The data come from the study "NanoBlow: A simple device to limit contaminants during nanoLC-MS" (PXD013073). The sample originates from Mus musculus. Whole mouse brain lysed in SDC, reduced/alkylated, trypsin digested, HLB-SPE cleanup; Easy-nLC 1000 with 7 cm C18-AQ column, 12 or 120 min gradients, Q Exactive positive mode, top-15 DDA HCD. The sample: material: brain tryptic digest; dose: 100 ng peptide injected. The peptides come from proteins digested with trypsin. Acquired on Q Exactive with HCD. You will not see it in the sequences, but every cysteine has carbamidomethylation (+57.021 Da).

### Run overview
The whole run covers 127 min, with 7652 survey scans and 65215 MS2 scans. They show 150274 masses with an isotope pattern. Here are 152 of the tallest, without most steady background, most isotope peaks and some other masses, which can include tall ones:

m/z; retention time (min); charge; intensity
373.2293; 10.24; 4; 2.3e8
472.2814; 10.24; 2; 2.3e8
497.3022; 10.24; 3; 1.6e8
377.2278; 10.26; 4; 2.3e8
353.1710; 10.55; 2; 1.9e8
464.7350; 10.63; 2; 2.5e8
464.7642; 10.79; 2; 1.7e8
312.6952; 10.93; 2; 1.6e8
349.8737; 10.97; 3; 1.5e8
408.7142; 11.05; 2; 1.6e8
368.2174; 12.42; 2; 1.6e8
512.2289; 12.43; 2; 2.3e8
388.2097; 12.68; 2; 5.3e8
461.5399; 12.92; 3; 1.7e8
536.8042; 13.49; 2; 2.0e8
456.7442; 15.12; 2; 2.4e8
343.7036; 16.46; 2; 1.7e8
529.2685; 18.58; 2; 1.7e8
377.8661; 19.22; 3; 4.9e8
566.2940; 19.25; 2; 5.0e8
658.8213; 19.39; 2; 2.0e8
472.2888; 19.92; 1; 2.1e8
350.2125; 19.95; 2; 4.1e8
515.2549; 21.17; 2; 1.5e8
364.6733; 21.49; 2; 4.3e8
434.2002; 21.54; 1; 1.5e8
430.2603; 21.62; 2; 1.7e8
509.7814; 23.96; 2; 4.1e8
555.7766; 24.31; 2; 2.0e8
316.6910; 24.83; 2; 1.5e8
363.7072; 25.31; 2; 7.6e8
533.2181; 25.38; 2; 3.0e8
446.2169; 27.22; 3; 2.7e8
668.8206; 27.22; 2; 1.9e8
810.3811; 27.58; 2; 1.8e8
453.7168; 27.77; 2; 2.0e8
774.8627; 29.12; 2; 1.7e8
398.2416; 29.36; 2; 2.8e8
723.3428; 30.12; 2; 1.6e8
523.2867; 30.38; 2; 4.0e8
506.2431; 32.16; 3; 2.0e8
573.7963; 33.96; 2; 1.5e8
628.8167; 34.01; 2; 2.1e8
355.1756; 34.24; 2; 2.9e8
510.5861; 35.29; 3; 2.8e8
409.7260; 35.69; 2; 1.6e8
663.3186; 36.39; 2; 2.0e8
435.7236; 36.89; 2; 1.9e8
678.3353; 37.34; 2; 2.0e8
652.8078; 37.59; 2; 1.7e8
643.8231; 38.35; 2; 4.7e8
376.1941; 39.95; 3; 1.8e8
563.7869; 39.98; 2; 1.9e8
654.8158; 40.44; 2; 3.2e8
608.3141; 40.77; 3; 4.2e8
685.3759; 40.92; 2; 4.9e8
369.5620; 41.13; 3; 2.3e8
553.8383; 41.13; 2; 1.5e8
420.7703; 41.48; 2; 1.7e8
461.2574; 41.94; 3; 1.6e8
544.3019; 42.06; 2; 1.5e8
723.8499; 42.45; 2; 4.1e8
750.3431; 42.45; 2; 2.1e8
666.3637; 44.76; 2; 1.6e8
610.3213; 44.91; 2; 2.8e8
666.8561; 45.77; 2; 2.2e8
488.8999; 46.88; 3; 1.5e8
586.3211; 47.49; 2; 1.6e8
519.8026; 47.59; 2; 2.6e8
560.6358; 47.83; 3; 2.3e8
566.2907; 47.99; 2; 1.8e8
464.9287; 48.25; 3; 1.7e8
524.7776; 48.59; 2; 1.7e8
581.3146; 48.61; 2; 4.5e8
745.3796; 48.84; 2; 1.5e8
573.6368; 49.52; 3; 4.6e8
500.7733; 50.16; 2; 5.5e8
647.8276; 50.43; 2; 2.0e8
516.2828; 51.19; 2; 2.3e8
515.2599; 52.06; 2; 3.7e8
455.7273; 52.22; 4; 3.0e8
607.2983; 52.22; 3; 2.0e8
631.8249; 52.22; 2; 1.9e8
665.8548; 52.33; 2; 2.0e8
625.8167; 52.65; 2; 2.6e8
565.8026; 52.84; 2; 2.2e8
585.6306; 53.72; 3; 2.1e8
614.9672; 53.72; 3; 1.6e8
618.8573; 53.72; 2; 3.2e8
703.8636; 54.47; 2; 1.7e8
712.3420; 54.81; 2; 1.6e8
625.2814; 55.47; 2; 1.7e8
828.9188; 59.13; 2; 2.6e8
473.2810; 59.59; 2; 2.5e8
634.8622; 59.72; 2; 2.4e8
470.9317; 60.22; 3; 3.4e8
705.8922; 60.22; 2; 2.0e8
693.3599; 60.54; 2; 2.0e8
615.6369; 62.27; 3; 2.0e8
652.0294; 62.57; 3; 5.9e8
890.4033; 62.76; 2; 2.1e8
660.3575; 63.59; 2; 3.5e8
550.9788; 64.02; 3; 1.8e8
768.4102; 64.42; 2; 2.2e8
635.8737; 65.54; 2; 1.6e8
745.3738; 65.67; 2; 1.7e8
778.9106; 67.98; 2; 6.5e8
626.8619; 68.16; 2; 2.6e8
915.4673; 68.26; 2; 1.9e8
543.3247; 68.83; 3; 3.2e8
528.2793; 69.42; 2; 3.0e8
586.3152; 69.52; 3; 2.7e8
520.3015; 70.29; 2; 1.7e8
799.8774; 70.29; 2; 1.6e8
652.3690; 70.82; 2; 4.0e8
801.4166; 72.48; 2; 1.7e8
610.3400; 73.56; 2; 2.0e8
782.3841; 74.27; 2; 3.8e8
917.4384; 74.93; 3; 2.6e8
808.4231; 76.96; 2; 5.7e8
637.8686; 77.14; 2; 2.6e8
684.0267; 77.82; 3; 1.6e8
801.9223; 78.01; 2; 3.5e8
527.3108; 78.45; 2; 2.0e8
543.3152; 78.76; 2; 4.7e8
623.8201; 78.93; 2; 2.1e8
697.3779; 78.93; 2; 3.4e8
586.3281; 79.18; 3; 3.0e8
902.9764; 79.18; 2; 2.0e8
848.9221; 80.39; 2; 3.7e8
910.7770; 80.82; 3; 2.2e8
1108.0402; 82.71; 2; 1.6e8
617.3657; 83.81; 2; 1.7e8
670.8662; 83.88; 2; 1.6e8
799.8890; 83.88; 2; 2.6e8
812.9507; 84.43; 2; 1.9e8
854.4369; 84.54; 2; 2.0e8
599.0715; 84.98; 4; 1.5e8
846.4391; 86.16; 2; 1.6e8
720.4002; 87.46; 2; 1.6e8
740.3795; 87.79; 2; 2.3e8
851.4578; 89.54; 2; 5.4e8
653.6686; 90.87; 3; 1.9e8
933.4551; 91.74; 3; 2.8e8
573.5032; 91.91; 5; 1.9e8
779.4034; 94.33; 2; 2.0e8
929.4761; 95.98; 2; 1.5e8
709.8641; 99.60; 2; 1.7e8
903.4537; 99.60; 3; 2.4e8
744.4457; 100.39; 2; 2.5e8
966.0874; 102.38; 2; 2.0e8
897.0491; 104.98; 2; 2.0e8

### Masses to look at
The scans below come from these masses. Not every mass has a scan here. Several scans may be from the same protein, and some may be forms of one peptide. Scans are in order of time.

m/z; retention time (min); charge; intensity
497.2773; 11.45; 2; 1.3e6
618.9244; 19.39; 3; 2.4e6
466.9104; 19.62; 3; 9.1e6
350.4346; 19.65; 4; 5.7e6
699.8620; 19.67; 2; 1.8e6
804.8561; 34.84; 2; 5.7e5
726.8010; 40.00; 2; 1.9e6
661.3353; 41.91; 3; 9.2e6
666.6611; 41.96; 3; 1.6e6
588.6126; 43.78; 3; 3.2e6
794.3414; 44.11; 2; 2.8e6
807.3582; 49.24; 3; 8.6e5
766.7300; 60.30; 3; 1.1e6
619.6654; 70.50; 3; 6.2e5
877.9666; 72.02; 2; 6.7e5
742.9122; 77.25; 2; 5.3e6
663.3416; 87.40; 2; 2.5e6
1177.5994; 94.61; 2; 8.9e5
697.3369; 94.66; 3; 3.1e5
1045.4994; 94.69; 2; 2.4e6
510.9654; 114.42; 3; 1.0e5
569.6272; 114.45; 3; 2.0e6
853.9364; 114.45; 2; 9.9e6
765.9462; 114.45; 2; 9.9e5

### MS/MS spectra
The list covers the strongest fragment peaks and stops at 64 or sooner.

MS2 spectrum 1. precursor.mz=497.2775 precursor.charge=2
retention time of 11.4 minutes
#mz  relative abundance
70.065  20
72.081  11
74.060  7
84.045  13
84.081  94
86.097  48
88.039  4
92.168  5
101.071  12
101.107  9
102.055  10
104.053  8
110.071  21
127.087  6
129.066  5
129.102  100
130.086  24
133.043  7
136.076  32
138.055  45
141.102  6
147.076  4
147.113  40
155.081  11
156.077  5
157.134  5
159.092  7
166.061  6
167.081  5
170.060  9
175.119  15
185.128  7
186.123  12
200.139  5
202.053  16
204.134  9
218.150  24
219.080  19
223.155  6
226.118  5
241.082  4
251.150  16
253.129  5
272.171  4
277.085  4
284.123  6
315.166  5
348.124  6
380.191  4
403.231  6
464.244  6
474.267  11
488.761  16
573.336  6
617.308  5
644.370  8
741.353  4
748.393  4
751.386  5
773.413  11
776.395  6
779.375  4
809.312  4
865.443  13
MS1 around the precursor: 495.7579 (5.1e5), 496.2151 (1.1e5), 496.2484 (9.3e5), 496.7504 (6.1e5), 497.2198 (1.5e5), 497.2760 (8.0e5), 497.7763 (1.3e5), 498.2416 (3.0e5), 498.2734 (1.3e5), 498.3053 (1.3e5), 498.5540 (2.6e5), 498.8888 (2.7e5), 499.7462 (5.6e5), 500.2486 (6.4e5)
Annotated peaks: {"y1-H2O": 129.10, "K-NH3 immonium": 84.08, "L/I immonium": 86.10, "y1": 147.11, "Y immonium": 136.08, "y2": 218.15, "y1-NH3": 130.09, "precursor-NH3²⁺": 488.76, "E-H2O immonium": 84.05, "y7": 865.44, "Q immonium": 101.07, "E immonium": 102.06, "a1": 101.11, "b6": 776.40, "y2-H2O": 200.14, "b2-NH3": 226.12, "b6-NH3²⁺": 380.19}
Best hit: KNQEYIAK [99%]
Protein: Inositol 1,4,5-trisphosphate-gated calcium channel ITPR1 (Itpr1, P11881) (or a close relative)

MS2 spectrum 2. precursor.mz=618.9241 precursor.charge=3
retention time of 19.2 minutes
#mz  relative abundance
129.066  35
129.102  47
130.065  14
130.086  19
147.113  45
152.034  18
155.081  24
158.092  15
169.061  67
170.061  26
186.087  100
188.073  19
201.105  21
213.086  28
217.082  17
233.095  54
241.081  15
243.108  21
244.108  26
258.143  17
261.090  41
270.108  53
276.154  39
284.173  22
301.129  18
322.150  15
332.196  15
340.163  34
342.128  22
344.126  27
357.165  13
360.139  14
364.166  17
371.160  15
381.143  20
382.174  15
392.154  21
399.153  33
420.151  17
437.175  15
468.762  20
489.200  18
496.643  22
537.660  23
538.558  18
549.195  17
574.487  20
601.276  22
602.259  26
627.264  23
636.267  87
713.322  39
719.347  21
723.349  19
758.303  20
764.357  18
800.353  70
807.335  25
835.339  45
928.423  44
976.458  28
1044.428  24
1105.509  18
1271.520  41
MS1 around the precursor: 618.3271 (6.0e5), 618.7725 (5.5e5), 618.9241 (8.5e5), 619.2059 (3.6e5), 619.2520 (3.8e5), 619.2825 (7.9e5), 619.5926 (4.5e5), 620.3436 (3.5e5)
Annotated peaks: {"b2": 186.09, "y12²⁺": 636.27, "y7": 800.35, "b2-NH3": 169.06, "int(GPD)": 270.11, "y1-H2O": 129.10, "y1": 147.11, "y16²⁺": 835.34, "y9": 928.42, "y12": 1271.52, "y6": 713.32, "int(GA)": 129.07, "b4": 340.16, "int(GPDE)": 399.15, "int(PD)": 213.09, "int(PMD)": 344.13, "int(GP)": 155.08, "y12-H2O²⁺": 627.26, "y2": 284.17, "int(PDE)": 342.13, "b3": 243.11, "y14²⁺": 758.30, "y1-NH3": 130.09, "b5-H2O": 437.18, "a2": 158.09, "b4-H2O": 322.15, "y6²⁺": 357.17}
Best hit: GQGPDEPMDGASGENEHK [99%]
Protein: Inositol 1,4,5-trisphosphate-gated calcium channel ITPR1 (Itpr1, P11881)

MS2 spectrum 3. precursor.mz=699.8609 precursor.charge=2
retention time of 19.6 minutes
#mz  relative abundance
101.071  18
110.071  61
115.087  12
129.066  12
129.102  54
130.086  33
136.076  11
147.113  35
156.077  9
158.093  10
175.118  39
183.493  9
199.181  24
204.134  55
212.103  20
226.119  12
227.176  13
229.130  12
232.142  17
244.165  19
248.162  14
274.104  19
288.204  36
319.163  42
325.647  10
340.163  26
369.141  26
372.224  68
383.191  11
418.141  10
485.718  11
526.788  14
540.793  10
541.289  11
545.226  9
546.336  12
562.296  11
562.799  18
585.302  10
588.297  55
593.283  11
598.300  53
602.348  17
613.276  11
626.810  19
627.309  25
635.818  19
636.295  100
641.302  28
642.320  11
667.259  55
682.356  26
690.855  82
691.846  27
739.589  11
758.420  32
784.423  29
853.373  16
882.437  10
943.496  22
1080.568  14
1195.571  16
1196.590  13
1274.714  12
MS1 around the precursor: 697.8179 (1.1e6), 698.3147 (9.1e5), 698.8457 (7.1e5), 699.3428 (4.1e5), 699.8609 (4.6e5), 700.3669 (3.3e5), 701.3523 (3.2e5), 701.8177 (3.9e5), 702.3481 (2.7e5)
Annotated peaks: {"precursor-H2O²⁺": 690.86, "b3-H2O": 372.22, "H immonium": 110.07, "y2": 204.13, "y1-H2O": 129.10, "b10²⁺": 598.30, "y3": 319.16, "y1": 147.11, "y1-NH3": 130.09, "b6": 758.42, "y6": 641.30, "b11²⁺ isotope": 627.31, "a2": 199.18, "b8": 943.50, "b11²⁺": 626.81, "Q immonium": 101.07, "y8": 853.37, "b10": 1195.57, "b9": 1080.57, "b2": 227.18, "b4": 546.34, "Y immonium": 136.08, "b9²⁺": 540.79}
Best hit: ILYRPDGQHDGK [99%]
Protein: Contactin-1 (Cntn1, P12960)

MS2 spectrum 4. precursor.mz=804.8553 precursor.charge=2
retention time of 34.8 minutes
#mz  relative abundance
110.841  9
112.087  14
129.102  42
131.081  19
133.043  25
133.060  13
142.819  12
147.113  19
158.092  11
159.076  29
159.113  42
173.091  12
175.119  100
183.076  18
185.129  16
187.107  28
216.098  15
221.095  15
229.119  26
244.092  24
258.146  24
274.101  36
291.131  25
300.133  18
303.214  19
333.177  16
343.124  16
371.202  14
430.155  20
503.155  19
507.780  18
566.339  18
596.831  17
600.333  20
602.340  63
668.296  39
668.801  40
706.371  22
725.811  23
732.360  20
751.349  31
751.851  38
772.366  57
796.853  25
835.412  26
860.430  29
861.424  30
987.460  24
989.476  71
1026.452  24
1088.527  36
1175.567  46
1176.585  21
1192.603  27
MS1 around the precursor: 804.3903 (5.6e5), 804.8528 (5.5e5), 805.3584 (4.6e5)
Annotated peaks: {"y1": 175.12, "y7": 989.48, "y4": 602.34, "y9": 1175.57, "y10²⁺ isotope": 668.80, "y10²⁺": 668.30, "y8": 1088.53, "b3": 274.10, "y6": 860.43, "b2": 159.08, "C(cam) immonium": 133.04, "y11²⁺": 725.81, "b5-H2O": 503.16, "y2": 303.21, "a2": 131.08, "R-NH3 immonium": 112.09, "y1-NH3": 158.09}
Best hit: SADCSVEEEPW(ox)KR [70%] or SADCSVEEEP(ox)WKR [5%] or anything else [25%]
Protein: Excitatory amino acid transporter 2 (Slc1a2, P43006), if the peptide is right

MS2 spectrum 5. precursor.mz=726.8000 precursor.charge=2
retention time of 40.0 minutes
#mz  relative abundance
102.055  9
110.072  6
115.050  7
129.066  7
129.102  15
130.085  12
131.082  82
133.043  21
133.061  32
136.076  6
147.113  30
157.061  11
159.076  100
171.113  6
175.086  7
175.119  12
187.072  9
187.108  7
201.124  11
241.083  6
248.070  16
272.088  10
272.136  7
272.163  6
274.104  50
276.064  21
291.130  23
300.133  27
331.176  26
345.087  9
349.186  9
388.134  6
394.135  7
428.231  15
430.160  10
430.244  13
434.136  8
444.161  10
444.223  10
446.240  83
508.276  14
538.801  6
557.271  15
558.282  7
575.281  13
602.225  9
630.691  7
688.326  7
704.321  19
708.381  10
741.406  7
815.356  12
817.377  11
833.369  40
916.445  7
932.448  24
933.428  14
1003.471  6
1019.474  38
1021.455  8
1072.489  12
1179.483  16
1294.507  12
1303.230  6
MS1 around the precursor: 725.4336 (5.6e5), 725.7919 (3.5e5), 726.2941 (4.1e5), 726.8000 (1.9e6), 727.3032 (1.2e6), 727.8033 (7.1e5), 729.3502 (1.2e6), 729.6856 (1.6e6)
Annotated peaks: {"b2": 159.08, "y3": 446.24, "a2": 131.08, "b3": 274.10, "y6": 833.37, "y8": 1019.47, "y1": 147.11, "int(PW(ox))": 300.13, "y2-H2O": 331.18, "y7": 932.45, "C(cam) immonium": 133.04, "int(DC)": 276.06, "y5": 704.32, "y9": 1179.48, "int(CS)": 248.07, "y3-H2O": 428.23, "y4-H2O": 557.27, "y1-H2O": 129.10, "y4": 575.28, "y6-H2O": 815.36, "y1-NH3": 130.09, "y10": 1294.51, "y2": 349.19, "E immonium": 102.06, "int(AD)": 187.07, "b6-H2O": 602.23, "b4": 434.14, "int(SV)": 187.11, "int(EEE)": 388.13}
Best hit: SADCSVEEEPW(ox)K [75%] or anything else [25%]
Protein: Excitatory amino acid transporter 2 (Slc1a2, P43006), if the peptide is right

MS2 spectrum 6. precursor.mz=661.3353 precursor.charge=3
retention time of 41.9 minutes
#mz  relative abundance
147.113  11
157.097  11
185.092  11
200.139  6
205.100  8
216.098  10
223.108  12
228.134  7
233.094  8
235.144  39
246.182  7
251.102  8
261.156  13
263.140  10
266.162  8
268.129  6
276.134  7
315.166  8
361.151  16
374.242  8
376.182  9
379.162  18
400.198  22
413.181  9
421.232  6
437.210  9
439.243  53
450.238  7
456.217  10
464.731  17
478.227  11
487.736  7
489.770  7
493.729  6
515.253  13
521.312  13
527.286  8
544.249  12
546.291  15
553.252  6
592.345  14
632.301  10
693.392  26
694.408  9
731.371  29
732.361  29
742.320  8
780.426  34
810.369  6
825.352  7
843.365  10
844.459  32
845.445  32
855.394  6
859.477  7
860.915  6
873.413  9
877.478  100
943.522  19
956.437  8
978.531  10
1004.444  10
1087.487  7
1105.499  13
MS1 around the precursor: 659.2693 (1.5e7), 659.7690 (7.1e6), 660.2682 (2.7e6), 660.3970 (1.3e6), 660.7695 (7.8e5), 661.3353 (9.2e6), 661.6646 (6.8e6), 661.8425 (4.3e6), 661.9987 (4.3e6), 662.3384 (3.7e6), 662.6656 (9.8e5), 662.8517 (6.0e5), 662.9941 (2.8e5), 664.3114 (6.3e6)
Annotated peaks: {"y8": 877.48, "y8²⁺": 439.24, "a2": 235.14, "y7": 780.43, "y6": 693.39, "b3": 400.20, "y5": 592.35, "b9": 1105.50, "y4": 521.31, "y4²⁺": 261.16, "b9-H2O²⁺": 544.25, "y1": 147.11, "int(PS-CO)": 157.10, "int(PS)": 185.09, "y9": 978.53, "int(PSTAFQ)": 632.30, "b8": 1004.44, "b2": 263.14, "b7": 873.41, "b7²⁺": 437.21, "int(TM)": 233.09, "y3": 374.24, "int(HK)": 266.16, "int(TM-CO)": 205.10, "y9²⁺": 489.77, "int(QV)": 228.13, "y8-H2O": 859.48, "int(FQ)": 276.13, "b9-H2O": 1087.49, "y2": 246.18, "int(QV-CO)": 200.14, "b7-H2O": 855.39, "b9²⁺": 553.25, "b8-H2O²⁺": 493.73}
Best hit: YVHKDETMTPSTAFQVK [99%]
Protein: Contactin-1 (Cntn1, P12960)
Another precursor seems to contribute: YSQVLANGLDNK, charge 2, m/z 661.34; its peaks: b2 251.10, y3 376.18, b3 379.16, b4 478.23, y5 546.29, y7 731.37, y9 943.52

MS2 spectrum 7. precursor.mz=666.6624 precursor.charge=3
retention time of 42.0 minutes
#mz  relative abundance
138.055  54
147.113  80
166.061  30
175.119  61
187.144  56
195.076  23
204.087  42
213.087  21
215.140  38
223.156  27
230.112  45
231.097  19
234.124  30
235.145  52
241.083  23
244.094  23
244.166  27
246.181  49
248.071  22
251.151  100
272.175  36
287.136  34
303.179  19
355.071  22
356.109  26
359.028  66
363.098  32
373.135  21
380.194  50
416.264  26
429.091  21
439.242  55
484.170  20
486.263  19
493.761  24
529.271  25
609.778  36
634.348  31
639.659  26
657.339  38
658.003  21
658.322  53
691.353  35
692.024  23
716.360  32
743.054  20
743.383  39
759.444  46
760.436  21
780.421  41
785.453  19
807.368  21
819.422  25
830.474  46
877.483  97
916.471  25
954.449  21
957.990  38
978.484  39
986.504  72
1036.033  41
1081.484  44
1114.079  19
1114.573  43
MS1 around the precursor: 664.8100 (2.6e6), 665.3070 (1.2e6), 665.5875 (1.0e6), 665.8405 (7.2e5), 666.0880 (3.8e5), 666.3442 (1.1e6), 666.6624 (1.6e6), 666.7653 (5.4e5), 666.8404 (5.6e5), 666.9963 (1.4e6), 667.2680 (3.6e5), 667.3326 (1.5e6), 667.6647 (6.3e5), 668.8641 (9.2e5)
Against scan 6, this peptide measures about 15.98 Da heavier. The peaks in common include scan 6's y1, y2, y7, y8 and y8²⁺.
Annotated peaks: {"y8": 877.48, "y1": 147.11, "y8²⁺": 439.24, "a2": 235.15, "y2": 246.18, "y7": 780.42, "b10²⁺": 609.78}
Best hit: YVHKDETM(ox)TPSTAFQVK [90%]
Protein: Contactin-1 (Cntn1, P12960)

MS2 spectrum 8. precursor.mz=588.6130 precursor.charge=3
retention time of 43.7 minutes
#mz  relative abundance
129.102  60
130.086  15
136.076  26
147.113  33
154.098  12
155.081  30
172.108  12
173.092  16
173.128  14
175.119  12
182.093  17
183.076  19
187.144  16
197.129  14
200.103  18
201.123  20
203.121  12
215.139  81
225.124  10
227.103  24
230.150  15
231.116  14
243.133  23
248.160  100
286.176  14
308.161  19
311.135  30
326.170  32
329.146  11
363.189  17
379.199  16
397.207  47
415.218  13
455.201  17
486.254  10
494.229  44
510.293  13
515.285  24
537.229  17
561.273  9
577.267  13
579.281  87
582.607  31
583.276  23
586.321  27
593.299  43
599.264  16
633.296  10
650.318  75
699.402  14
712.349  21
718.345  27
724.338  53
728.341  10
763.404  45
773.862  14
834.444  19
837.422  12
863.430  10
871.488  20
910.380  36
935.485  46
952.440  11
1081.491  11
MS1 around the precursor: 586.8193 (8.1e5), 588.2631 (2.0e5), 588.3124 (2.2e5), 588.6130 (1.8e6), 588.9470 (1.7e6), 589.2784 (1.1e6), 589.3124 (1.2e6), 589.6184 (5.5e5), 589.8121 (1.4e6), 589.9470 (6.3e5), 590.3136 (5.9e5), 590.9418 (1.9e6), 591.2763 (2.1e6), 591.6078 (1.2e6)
Annotated peaks: {"y2": 248.16, "y1-H2O": 129.10, "y6": 724.34, "y4": 494.23, "y5": 593.30, "b8-NH3": 910.38, "y1": 147.11, "precursor-H2O³⁺": 582.61, "b3-H2O": 311.14, "y12²⁺": 718.35, "int(PEKEDI)": 712.35, "b2-NH3": 183.08, "b2": 200.10, "b8-H2O²⁺": 455.20, "y3": 363.19, "b2-H2O": 182.09, "b5-H2O": 537.23, "y3-H2O²⁺": 173.09, "int(PEKED)": 599.26, "y2-H2O": 230.15, "y1-NH3": 130.09, "y13-H2O²⁺": 773.86, "b10-H2O²⁺": 577.27, "a2": 172.11, "y7": 837.42, "b3": 329.15, "y9": 1081.49, "y8": 952.44, "int(KEDI)": 486.25}
Best hit: QAEPEKEDIMVMDTK [99%]
Protein: Inositol 1,4,5-trisphosphate-gated calcium channel ITPR1 (Itpr1, P11881)
Another precursor seems to contribute: EITALAPSTM(ox)K, charge 2, m/z 589.31; its peaks: b2 243.13, b4 415.22, y5 579.28, y6 650.32, y7 763.40, y8 834.44, y9 935.49

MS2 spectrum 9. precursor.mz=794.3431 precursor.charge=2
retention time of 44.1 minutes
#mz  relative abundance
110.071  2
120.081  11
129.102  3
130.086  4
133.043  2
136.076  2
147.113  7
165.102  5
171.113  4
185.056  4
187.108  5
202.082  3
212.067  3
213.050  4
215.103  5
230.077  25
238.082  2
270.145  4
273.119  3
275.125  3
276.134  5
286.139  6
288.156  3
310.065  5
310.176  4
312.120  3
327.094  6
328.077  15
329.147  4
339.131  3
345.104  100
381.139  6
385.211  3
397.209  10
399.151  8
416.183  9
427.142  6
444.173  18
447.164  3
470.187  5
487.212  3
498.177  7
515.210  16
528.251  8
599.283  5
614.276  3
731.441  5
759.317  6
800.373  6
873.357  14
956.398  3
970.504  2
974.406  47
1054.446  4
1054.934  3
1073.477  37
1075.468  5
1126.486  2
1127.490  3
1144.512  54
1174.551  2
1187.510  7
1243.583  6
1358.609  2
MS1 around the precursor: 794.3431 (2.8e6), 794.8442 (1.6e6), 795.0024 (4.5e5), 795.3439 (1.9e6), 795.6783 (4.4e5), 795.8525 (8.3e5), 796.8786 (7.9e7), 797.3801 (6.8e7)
Annotated peaks: {"b3": 345.10, "y10": 1144.51, "y8": 974.41, "y9": 1073.48, "b2": 230.08, "b4": 444.17, "b5": 515.21, "b3-NH3": 328.08, "y7": 873.36, "y3": 397.21, "y4": 528.25, "y1": 147.11, "y6": 759.32, "b4-NH3": 427.14, "b3-H2O": 327.09, "y11": 1243.58, "int(DVA)": 286.14, "int(DV)": 215.10, "y5": 599.28, "int(DV-CO)": 187.11, "int(VA)": 171.11, "y2": 310.18, "b2-NH3": 213.05, "int(NDV)": 329.15, "y1-NH3": 130.09, "y10-NH3": 1127.49, "y1-H2O": 129.10, "b2-H2O": 212.07, "b6": 614.28, "a2": 202.08, "y8-H2O": 956.40, "int(TNCA)": 447.16, "a5": 487.21, "C(cam) immonium": 133.04, "Y immonium": 136.08, "y12": 1358.61}
Best hit: DNDVAVTNCAMSYK [99%]
Protein: Tenascin-R (Tnr, Q8BYI9)

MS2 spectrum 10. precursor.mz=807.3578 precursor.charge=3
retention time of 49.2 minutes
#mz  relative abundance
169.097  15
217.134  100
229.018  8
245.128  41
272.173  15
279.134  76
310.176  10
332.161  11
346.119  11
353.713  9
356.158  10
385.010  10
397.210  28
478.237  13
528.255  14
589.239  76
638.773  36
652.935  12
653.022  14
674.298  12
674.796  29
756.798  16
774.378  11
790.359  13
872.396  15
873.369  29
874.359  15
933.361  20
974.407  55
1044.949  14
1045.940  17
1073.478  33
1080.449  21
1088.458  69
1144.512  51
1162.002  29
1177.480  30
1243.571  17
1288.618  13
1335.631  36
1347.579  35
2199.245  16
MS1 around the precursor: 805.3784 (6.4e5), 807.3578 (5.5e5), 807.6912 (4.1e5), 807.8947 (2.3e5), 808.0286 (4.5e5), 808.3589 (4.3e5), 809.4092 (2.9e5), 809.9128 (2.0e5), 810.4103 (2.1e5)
Against scan 9, this peptide measures about 832.38 Da heavier. Recurring here: scan 9's y2, y3, y4, y7, y8, y9, y10 and y11. Moved by the same mass: that scan's b3 to 1177.48 (b10 here), b5 to 1347.58 (b12 here).
Annotated peaks: {"a2": 217.13, "b10²⁺": 589.24, "y19²⁺": 1088.46, "y8": 974.41, "y10": 1144.51, "b2": 245.13, "b11²⁺": 638.77, "b12": 1347.58, "y9": 1073.48, "b10": 1177.48, "y7": 873.37, "y20²⁺": 1162.00, "y3": 397.21, "y11": 1243.57, "y15²⁺": 872.40, "y4": 528.26, "y18²⁺": 1044.95, "b12²⁺": 674.30, "b3": 332.16, "int(NCA)": 346.12, "y2": 310.18}
Best hit: PFSTEDRDNDVAVTNCAMSYK [99%]
Protein: Tenascin-R (Tnr, Q8BYI9)

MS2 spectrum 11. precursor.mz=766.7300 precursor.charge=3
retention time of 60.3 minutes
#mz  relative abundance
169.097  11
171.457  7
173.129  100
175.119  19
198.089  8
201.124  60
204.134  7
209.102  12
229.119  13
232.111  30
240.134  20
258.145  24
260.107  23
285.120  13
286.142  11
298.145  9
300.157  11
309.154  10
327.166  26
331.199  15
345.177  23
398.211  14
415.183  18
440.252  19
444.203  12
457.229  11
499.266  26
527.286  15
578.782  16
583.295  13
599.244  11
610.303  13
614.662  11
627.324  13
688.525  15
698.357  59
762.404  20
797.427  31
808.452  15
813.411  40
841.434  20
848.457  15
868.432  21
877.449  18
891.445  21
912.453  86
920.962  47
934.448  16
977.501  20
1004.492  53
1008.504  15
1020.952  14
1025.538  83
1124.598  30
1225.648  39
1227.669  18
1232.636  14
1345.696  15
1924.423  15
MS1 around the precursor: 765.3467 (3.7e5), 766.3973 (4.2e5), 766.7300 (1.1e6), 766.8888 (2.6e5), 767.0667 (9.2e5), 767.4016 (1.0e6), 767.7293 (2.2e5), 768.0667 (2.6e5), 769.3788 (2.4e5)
Annotated peaks: {"a2": 173.13, "y9": 912.45, "y10": 1025.54, "b2": 201.12, "y7": 698.36, "y19²⁺": 920.96, "y17²⁺": 813.41, "y12": 1225.65, "y8": 797.43, "y11": 1124.60, "b4-H2O": 327.17, "y5": 499.27, "b3": 258.15, "b4": 345.18, "y18-H2O²⁺": 868.43, "b3-H2O": 240.13, "y20²⁺": 977.50, "b5-H2O": 440.25, "y18²⁺": 877.45, "y10-NH3": 1008.50, "b6-H2O": 527.29, "y4": 398.21, "y6": 627.32, "int(LD)": 229.12, "y6-NH3": 610.30, "int(DVA)": 286.14}
Best hit: SLGSLSQGSANATVLDVAQTGGHK [99%]
Protein: Rap guanine nucleotide exchange factor 2 (Rapgef2, Q8CHG7)

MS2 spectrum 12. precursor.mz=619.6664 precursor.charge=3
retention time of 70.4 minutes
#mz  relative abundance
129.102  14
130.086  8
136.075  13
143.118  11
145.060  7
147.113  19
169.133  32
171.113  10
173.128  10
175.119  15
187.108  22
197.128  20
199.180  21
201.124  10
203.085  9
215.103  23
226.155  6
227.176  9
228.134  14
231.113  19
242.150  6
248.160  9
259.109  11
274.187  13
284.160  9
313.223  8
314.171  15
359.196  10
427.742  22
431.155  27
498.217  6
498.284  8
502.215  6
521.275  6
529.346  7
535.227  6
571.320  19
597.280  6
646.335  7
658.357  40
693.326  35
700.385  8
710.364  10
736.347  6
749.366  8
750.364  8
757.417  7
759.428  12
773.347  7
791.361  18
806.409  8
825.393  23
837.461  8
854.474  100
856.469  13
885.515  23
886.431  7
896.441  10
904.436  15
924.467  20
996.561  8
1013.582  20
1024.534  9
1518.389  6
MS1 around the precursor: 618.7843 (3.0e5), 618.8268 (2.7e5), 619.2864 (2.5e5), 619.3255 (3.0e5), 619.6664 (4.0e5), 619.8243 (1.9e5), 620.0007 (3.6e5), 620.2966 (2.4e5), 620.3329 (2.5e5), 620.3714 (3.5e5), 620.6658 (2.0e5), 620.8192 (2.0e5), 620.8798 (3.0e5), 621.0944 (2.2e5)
Annotated peaks: {"y8": 854.47, "y6": 658.36, "y8²⁺": 427.74, "y5": 571.32, "b7": 791.36, "b8": 904.44, "y1": 175.12, "y2": 274.19, "int(PVS)": 284.16, "y8-NH3": 837.46, "y7": 757.42, "b7-H2O": 773.35, "b8-H2O": 886.43, "b4": 502.22}
Best hit: EDKEAFAIVPVSPAEVR [99%]
Protein: Inositol 1,4,5-trisphosphate-gated calcium channel ITPR1 (Itpr1, P11881)
Another precursor seems to contribute: DVVVDLVCYR, charge 2, m/z 619.32; its peaks: b2 215.10, b3 314.17, y3 498.22, y4 597.28, y5 710.36, y6 825.39, y7 924.47

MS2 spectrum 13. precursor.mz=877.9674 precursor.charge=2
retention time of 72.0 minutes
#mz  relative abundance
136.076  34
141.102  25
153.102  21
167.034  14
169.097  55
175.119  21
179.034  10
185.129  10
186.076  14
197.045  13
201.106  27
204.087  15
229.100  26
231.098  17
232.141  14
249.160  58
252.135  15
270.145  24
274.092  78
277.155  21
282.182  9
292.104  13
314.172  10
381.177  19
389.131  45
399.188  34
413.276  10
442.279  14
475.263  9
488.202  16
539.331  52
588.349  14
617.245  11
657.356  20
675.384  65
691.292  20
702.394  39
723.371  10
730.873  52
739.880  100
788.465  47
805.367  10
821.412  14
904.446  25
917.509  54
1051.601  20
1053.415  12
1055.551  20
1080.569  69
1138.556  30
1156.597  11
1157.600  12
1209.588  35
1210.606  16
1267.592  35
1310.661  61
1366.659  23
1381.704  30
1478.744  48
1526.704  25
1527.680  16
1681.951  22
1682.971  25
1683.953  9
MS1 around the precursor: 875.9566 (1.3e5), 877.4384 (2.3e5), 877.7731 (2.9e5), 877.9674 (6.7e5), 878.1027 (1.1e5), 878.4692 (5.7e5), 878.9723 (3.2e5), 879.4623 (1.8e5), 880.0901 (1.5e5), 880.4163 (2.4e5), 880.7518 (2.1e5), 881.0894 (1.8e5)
Annotated peaks: {"y13²⁺": 739.88, "y9": 1080.57, "y6": 675.38, "y11": 1310.66, "a2": 249.16, "int(PA)": 169.10, "y8": 917.51, "y13-H2O²⁺": 730.87, "y13": 1478.74, "y7": 788.47, "Y immonium": 136.08, "int(PATE)": 399.19, "y12": 1381.70, "int(PA-CO)": 141.10, "int(PAT)": 270.15, "y1": 175.12, "b2": 277.16, "int(PATEYE)": 691.29, "int(TE)": 231.10, "int(PAT-H2O)": 252.14, "y14²⁺": 821.41, "y5": 588.35, "y4": 475.26}
Best hit: LYPATEYEISLNSVR [90%]
Protein: Tenascin-R (Tnr, Q8BYI9)

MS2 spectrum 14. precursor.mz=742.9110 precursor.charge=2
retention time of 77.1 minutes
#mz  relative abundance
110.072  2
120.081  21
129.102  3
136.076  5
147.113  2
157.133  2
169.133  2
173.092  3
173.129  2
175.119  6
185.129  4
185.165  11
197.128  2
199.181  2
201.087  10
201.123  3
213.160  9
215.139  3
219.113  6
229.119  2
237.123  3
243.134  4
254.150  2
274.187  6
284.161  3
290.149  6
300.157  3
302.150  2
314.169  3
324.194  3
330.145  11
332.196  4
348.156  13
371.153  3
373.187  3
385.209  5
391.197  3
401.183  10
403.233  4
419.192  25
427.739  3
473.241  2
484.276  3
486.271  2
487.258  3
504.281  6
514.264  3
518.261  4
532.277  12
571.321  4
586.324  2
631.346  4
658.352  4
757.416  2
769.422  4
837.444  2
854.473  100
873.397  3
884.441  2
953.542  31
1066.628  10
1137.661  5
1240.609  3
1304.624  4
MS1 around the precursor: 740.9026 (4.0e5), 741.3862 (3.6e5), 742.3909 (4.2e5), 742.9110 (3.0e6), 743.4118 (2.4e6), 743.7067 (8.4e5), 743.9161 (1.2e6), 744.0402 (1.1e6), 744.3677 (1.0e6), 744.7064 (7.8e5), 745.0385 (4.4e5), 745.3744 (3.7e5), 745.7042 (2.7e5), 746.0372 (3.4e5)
Against scan 12, the neutral mass is about 372.17 Da lighter. Recurring here: scan 12's y1, y2, y5, y6, y7, y8 and y8²⁺. Shifted by that mass: scan 12's b7 to 419.19 (b4 here), b8 to 532.28 (b5 here).
Annotated peaks: {"y8": 854.47, "y9": 953.54, "b4": 419.19, "F immonium": 120.08, "b3": 348.16, "b5": 532.28, "b3-H2O": 330.15, "int(IV-CO)": 185.17, "b2": 201.09, "y10": 1066.63, "b4-H2O": 401.18, "int(IV)": 213.16, "y2": 274.19, "int(AF)": 219.11, "int(AFA)": 290.15, "y1": 175.12, "a5": 504.28, "y11": 1137.66, "y3": 403.23, "int(FAI)": 332.20, "y6": 658.35, "int(AI)": 185.13, "b6": 631.35, "y5": 571.32, "a2": 173.09, "y8²⁺": 427.74, "int(EV-CO)": 201.12, "b5-H2O": 514.26, "int(AEV)": 300.16, "int(PVS)": 284.16, "a4": 391.20, "y8-NH3": 837.44, "int(AI-CO)": 157.13, "int(EV)": 229.12, "y7": 757.42, "int(VP-CO)": 169.13, "int(VP)": 197.13}
Best hit: EAFAIVPVSPAEVR [99%]
Protein: Inositol 1,4,5-trisphosphate-gated calcium channel ITPR1 (Itpr1, P11881)

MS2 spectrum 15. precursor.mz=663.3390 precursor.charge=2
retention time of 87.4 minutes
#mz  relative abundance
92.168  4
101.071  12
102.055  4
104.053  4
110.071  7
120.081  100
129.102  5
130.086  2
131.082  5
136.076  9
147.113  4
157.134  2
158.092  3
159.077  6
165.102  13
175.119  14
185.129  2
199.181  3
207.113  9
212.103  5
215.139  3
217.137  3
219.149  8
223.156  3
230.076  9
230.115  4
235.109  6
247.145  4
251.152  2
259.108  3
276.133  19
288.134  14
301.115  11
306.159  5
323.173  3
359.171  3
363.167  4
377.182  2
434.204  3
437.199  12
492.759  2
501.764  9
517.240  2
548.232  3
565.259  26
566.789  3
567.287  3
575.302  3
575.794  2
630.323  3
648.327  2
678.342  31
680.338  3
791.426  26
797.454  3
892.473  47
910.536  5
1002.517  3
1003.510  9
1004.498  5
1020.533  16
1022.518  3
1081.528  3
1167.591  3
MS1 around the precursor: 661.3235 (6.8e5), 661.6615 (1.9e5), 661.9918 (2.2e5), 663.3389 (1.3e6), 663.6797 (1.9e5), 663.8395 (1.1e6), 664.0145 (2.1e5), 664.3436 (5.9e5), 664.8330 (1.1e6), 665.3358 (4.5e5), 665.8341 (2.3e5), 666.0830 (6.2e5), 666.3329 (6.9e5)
Annotated peaks: {"F immonium": 120.08, "y7": 892.47, "y5": 678.34, "y6": 791.43, "y4": 565.26, "int(FQ)": 276.13, "b3-H2O": 288.13, "y1": 175.12, "y3": 437.20, "Q immonium": 101.07, "y8-H2O²⁺": 501.76, "int(SF-CO)": 207.11, "b2": 159.08, "int(SF)": 235.11, "y2": 306.16, "a2": 131.08, "int(QT-H2O)": 212.10, "int(QT)": 230.12, "M immonium": 104.05, "int(SFQ)": 363.17, "int(FQT-H2O)": 359.17, "b4": 434.20, "y9": 1167.59, "b6-H2O": 630.32, "int(TL)": 215.14, "y1-NH3": 158.09, "b9-H2O": 1002.52, "y4-NH3": 548.23, "y9-H2O²⁺": 575.30, "b5-H2O": 517.24, "y9-NH3²⁺": 575.79, "int(FQT)": 377.18, "b6": 648.33}
Best hit: ASFQTLIQMMR [99%]
Protein: Inositol 1,4,5-trisphosphate-gated calcium channel ITPR1 (Itpr1, P11881)

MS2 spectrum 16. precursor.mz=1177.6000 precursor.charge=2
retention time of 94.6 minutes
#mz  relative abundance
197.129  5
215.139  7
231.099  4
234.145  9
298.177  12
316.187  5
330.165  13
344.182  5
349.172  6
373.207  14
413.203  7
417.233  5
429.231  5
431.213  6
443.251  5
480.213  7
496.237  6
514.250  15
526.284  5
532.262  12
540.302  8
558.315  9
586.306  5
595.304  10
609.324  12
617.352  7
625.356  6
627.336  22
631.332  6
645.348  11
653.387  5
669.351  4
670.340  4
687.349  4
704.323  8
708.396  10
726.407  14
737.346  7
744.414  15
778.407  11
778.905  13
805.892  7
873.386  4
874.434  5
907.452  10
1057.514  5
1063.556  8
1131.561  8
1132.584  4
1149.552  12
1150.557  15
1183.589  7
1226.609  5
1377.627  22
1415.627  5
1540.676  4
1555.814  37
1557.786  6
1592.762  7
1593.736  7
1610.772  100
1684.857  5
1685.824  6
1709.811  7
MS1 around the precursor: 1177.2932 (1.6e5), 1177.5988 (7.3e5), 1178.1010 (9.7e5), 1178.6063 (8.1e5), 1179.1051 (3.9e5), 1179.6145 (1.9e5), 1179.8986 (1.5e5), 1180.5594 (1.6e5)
Annotated peaks: {"y16": 1610.77, "b6-H2O": 627.34, "b5-H2O": 514.25, "b7": 744.41, "b7-H2O": 726.41, "int(LTD)": 330.17, "b3-H2O": 298.18, "b5": 532.26, "b6": 645.35, "y9": 907.45, "y2": 234.15, "y11": 1063.56, "y4": 480.21, "y7": 737.35, "int(TL)": 215.14, "y16-NH3": 1593.74, "y16²⁺": 805.89, "y16-H2O": 1592.76, "a6": 617.35, "int(TLTD)": 431.21, "y3": 349.17, "y12": 1226.61, "int(TDLV)": 429.23, "int(LTDL)": 443.25, "int(VP)": 197.13, "b4": 417.23, "b3": 316.19, "int(TE)": 231.10}
Best hit: TTLTDLVPGTEYGVGISAVMN(deam)SK [98%]
Protein: Tenascin-R (Tnr, Q8BYI9)

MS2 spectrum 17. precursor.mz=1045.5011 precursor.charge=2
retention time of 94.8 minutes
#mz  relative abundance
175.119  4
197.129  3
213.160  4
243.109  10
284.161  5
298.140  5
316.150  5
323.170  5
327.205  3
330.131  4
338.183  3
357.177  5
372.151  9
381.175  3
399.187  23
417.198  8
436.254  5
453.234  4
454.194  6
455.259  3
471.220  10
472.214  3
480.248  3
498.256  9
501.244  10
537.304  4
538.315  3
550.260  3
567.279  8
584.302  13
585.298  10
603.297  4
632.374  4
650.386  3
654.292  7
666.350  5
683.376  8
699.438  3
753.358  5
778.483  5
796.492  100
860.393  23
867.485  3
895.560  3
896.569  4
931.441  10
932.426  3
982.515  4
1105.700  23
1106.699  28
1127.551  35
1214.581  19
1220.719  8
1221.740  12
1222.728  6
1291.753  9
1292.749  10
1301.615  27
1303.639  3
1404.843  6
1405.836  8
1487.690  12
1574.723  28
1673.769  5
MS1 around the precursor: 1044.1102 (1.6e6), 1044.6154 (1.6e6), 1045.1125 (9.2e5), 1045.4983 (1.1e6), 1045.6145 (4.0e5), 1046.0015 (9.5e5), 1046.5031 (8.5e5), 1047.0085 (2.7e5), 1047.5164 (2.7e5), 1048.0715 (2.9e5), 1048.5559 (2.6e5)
Annotated peaks: {"y9": 1127.55, "y13": 1574.72, "y11": 1301.62, "b4-H2O": 399.19, "y6": 860.39, "y10": 1214.58, "y12": 1487.69, "y3": 501.24, "b5-H2O": 498.26, "b4": 417.20, "b3-H2O": 298.14, "b3": 316.15, "int(SPV)": 284.16, "y1": 175.12, "b6": 603.30, "y2": 338.18}
Best hit: DSLTVSWSSPVAPFDYYR [99%]
Protein: Tenascin-R (Tnr, Q8BYI9)
Another precursor seems to contribute: LVNQEVLADPLVPPQLTIK, charge 2, m/z 1044.11; its peaks: b2 213.16, b3 327.21, b4 455.26, b5 584.30, b6 683.38, y6 699.44, y7 796.49, y8 895.56, b9 982.52, y10 1105.70, y11 1220.72, y12 1291.75, y13 1404.84

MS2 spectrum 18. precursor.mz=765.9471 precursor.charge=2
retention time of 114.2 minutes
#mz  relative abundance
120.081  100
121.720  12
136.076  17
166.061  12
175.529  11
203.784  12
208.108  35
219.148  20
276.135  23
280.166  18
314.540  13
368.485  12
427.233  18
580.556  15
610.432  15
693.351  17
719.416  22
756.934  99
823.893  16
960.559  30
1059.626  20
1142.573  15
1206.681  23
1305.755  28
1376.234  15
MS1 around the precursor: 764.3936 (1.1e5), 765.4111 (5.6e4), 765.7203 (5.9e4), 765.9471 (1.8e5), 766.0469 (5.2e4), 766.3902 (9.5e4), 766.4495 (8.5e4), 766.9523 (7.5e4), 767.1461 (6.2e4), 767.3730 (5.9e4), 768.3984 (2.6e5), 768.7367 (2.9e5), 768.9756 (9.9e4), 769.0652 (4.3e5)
Annotated peaks: {"F immonium": 120.08, "precursor-H2O²⁺": 756.93, "b2-H2O": 208.11, "y8": 960.56, "y11": 1305.76, "y6": 719.42, "y9": 1059.63}
Best hit: QPVFVQLLQGVFR [90%]
Protein: Inositol 1,4,5-trisphosphate-gated calcium channel ITPR1 (Itpr1, P11881)

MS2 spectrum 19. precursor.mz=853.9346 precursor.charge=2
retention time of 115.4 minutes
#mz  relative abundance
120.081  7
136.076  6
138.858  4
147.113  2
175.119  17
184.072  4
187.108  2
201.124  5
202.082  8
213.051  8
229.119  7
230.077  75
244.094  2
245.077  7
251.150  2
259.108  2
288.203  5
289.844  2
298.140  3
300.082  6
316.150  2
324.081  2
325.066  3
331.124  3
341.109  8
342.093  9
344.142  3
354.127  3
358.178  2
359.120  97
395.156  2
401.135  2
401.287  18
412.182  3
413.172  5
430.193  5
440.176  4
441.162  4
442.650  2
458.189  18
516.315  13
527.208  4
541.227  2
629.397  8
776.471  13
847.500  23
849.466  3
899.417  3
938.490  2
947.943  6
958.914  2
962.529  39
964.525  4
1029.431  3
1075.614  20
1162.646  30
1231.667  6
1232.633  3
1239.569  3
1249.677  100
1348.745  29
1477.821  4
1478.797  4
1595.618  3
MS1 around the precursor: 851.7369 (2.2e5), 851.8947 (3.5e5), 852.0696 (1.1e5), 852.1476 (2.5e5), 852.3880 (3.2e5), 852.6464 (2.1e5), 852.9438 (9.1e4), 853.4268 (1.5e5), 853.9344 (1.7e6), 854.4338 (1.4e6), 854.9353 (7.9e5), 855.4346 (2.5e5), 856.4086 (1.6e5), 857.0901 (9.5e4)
Annotated peaks: {"y11": 1249.68, "b3": 359.12, "b2": 230.08, "y8": 962.53, "y10": 1162.65, "y12": 1348.75, "y7": 847.50, "y9": 1075.61, "b4": 458.19, "y3": 401.29, "y1": 175.12, "y4": 516.32, "y6": 776.47, "b3-NH3": 342.09, "y5": 629.40, "a2": 202.08, "b2-NH3": 213.05, "b3-H2O": 341.11, "F immonium": 120.08, "int(DE)": 245.08, "int(EV)": 229.12, "y11-H2O": 1231.67, "a4": 430.19, "y2": 288.20, "int(SL)": 201.12, "b4-NH3": 441.16, "b5-H2O": 527.21, "b4-H2O": 440.18, "int(DEV)": 344.14, "int(EVS-H2O)": 298.14, "a3": 331.12, "int(VS)": 187.11, "int(EVS)": 316.15}
Best hit: NDEVSSLDAFLDLIR [99%]
Protein: Excitatory amino acid transporter 2 (Slc1a2, P43006)

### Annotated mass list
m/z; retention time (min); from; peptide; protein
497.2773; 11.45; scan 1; KNQEYIAK; Itpr1 (or a close relative)
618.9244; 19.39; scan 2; GQGPDEPMDGASGENEHK; Itpr1
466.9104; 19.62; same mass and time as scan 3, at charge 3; ILYRPDGQHDGK; Cntn1
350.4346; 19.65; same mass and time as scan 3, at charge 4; ILYRPDGQHDGK; Cntn1
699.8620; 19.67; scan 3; ILYRPDGQHDGK; Cntn1
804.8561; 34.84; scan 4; SADCSVEEEPW(ox)KR (uncertain); Slc1a2, if the peptide is right
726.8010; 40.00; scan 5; SADCSVEEEPW(ox)K (uncertain); Slc1a2, if the peptide is right
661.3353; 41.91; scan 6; YVHKDETMTPSTAFQVK; Cntn1
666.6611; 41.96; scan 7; YVHKDETM(ox)TPSTAFQVK; Cntn1
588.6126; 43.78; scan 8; QAEPEKEDIMVMDTK; Itpr1
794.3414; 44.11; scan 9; DNDVAVTNCAMSYK; Tnr
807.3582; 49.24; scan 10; PFSTEDRDNDVAVTNCAMSYK; Tnr
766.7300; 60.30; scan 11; SLGSLSQGSANATVLDVAQTGGHK; Rapgef2
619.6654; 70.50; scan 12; EDKEAFAIVPVSPAEVR; Itpr1
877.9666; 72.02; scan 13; LYPATEYEISLNSVR; Tnr
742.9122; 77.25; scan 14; EAFAIVPVSPAEVR; Itpr1
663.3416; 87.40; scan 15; ASFQTLIQMMR; Itpr1
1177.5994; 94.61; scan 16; TTLTDLVPGTEYGVGISAVMN(deam)SK; Tnr
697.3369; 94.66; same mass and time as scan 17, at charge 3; DSLTVSWSSPVAPFDYYR; Tnr
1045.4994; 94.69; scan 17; DSLTVSWSSPVAPFDYYR; Tnr
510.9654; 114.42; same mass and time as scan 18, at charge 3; QPVFVQLLQGVFR; Itpr1
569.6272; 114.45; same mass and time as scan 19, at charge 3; NDEVSSLDAFLDLIR; Slc1a2
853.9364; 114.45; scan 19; NDEVSSLDAFLDLIR; Slc1a2
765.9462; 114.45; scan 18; QPVFVQLLQGVFR; Itpr1

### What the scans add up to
- Scans 1, 2, 8, 12, 14, 15 and 18: 7 peptides of Inositol 1,4,5-trisphosphate-gated calcium channel ITPR1 (Itpr1, P11881). These scans cover residues 425-441, 569-576, 957-971, 1136-1153, 1349-1359 and 1505-1517 of its 2749 residues. 1 of the peptides could also come from a close relative.
- Scans 3, 6 and 7: 2 peptides of Contactin-1 (Cntn1, P12960). These scans cover residues 769-785 and 944-955 of its 1020 residues.
- Scans 9, 10, 13, 16 and 17: 5 peptides of Tenascin-R (Tnr, Q8BYI9). These scans cover residues 651-673, 878-895, 923-937 and 1275-1295 of its 1358 residues.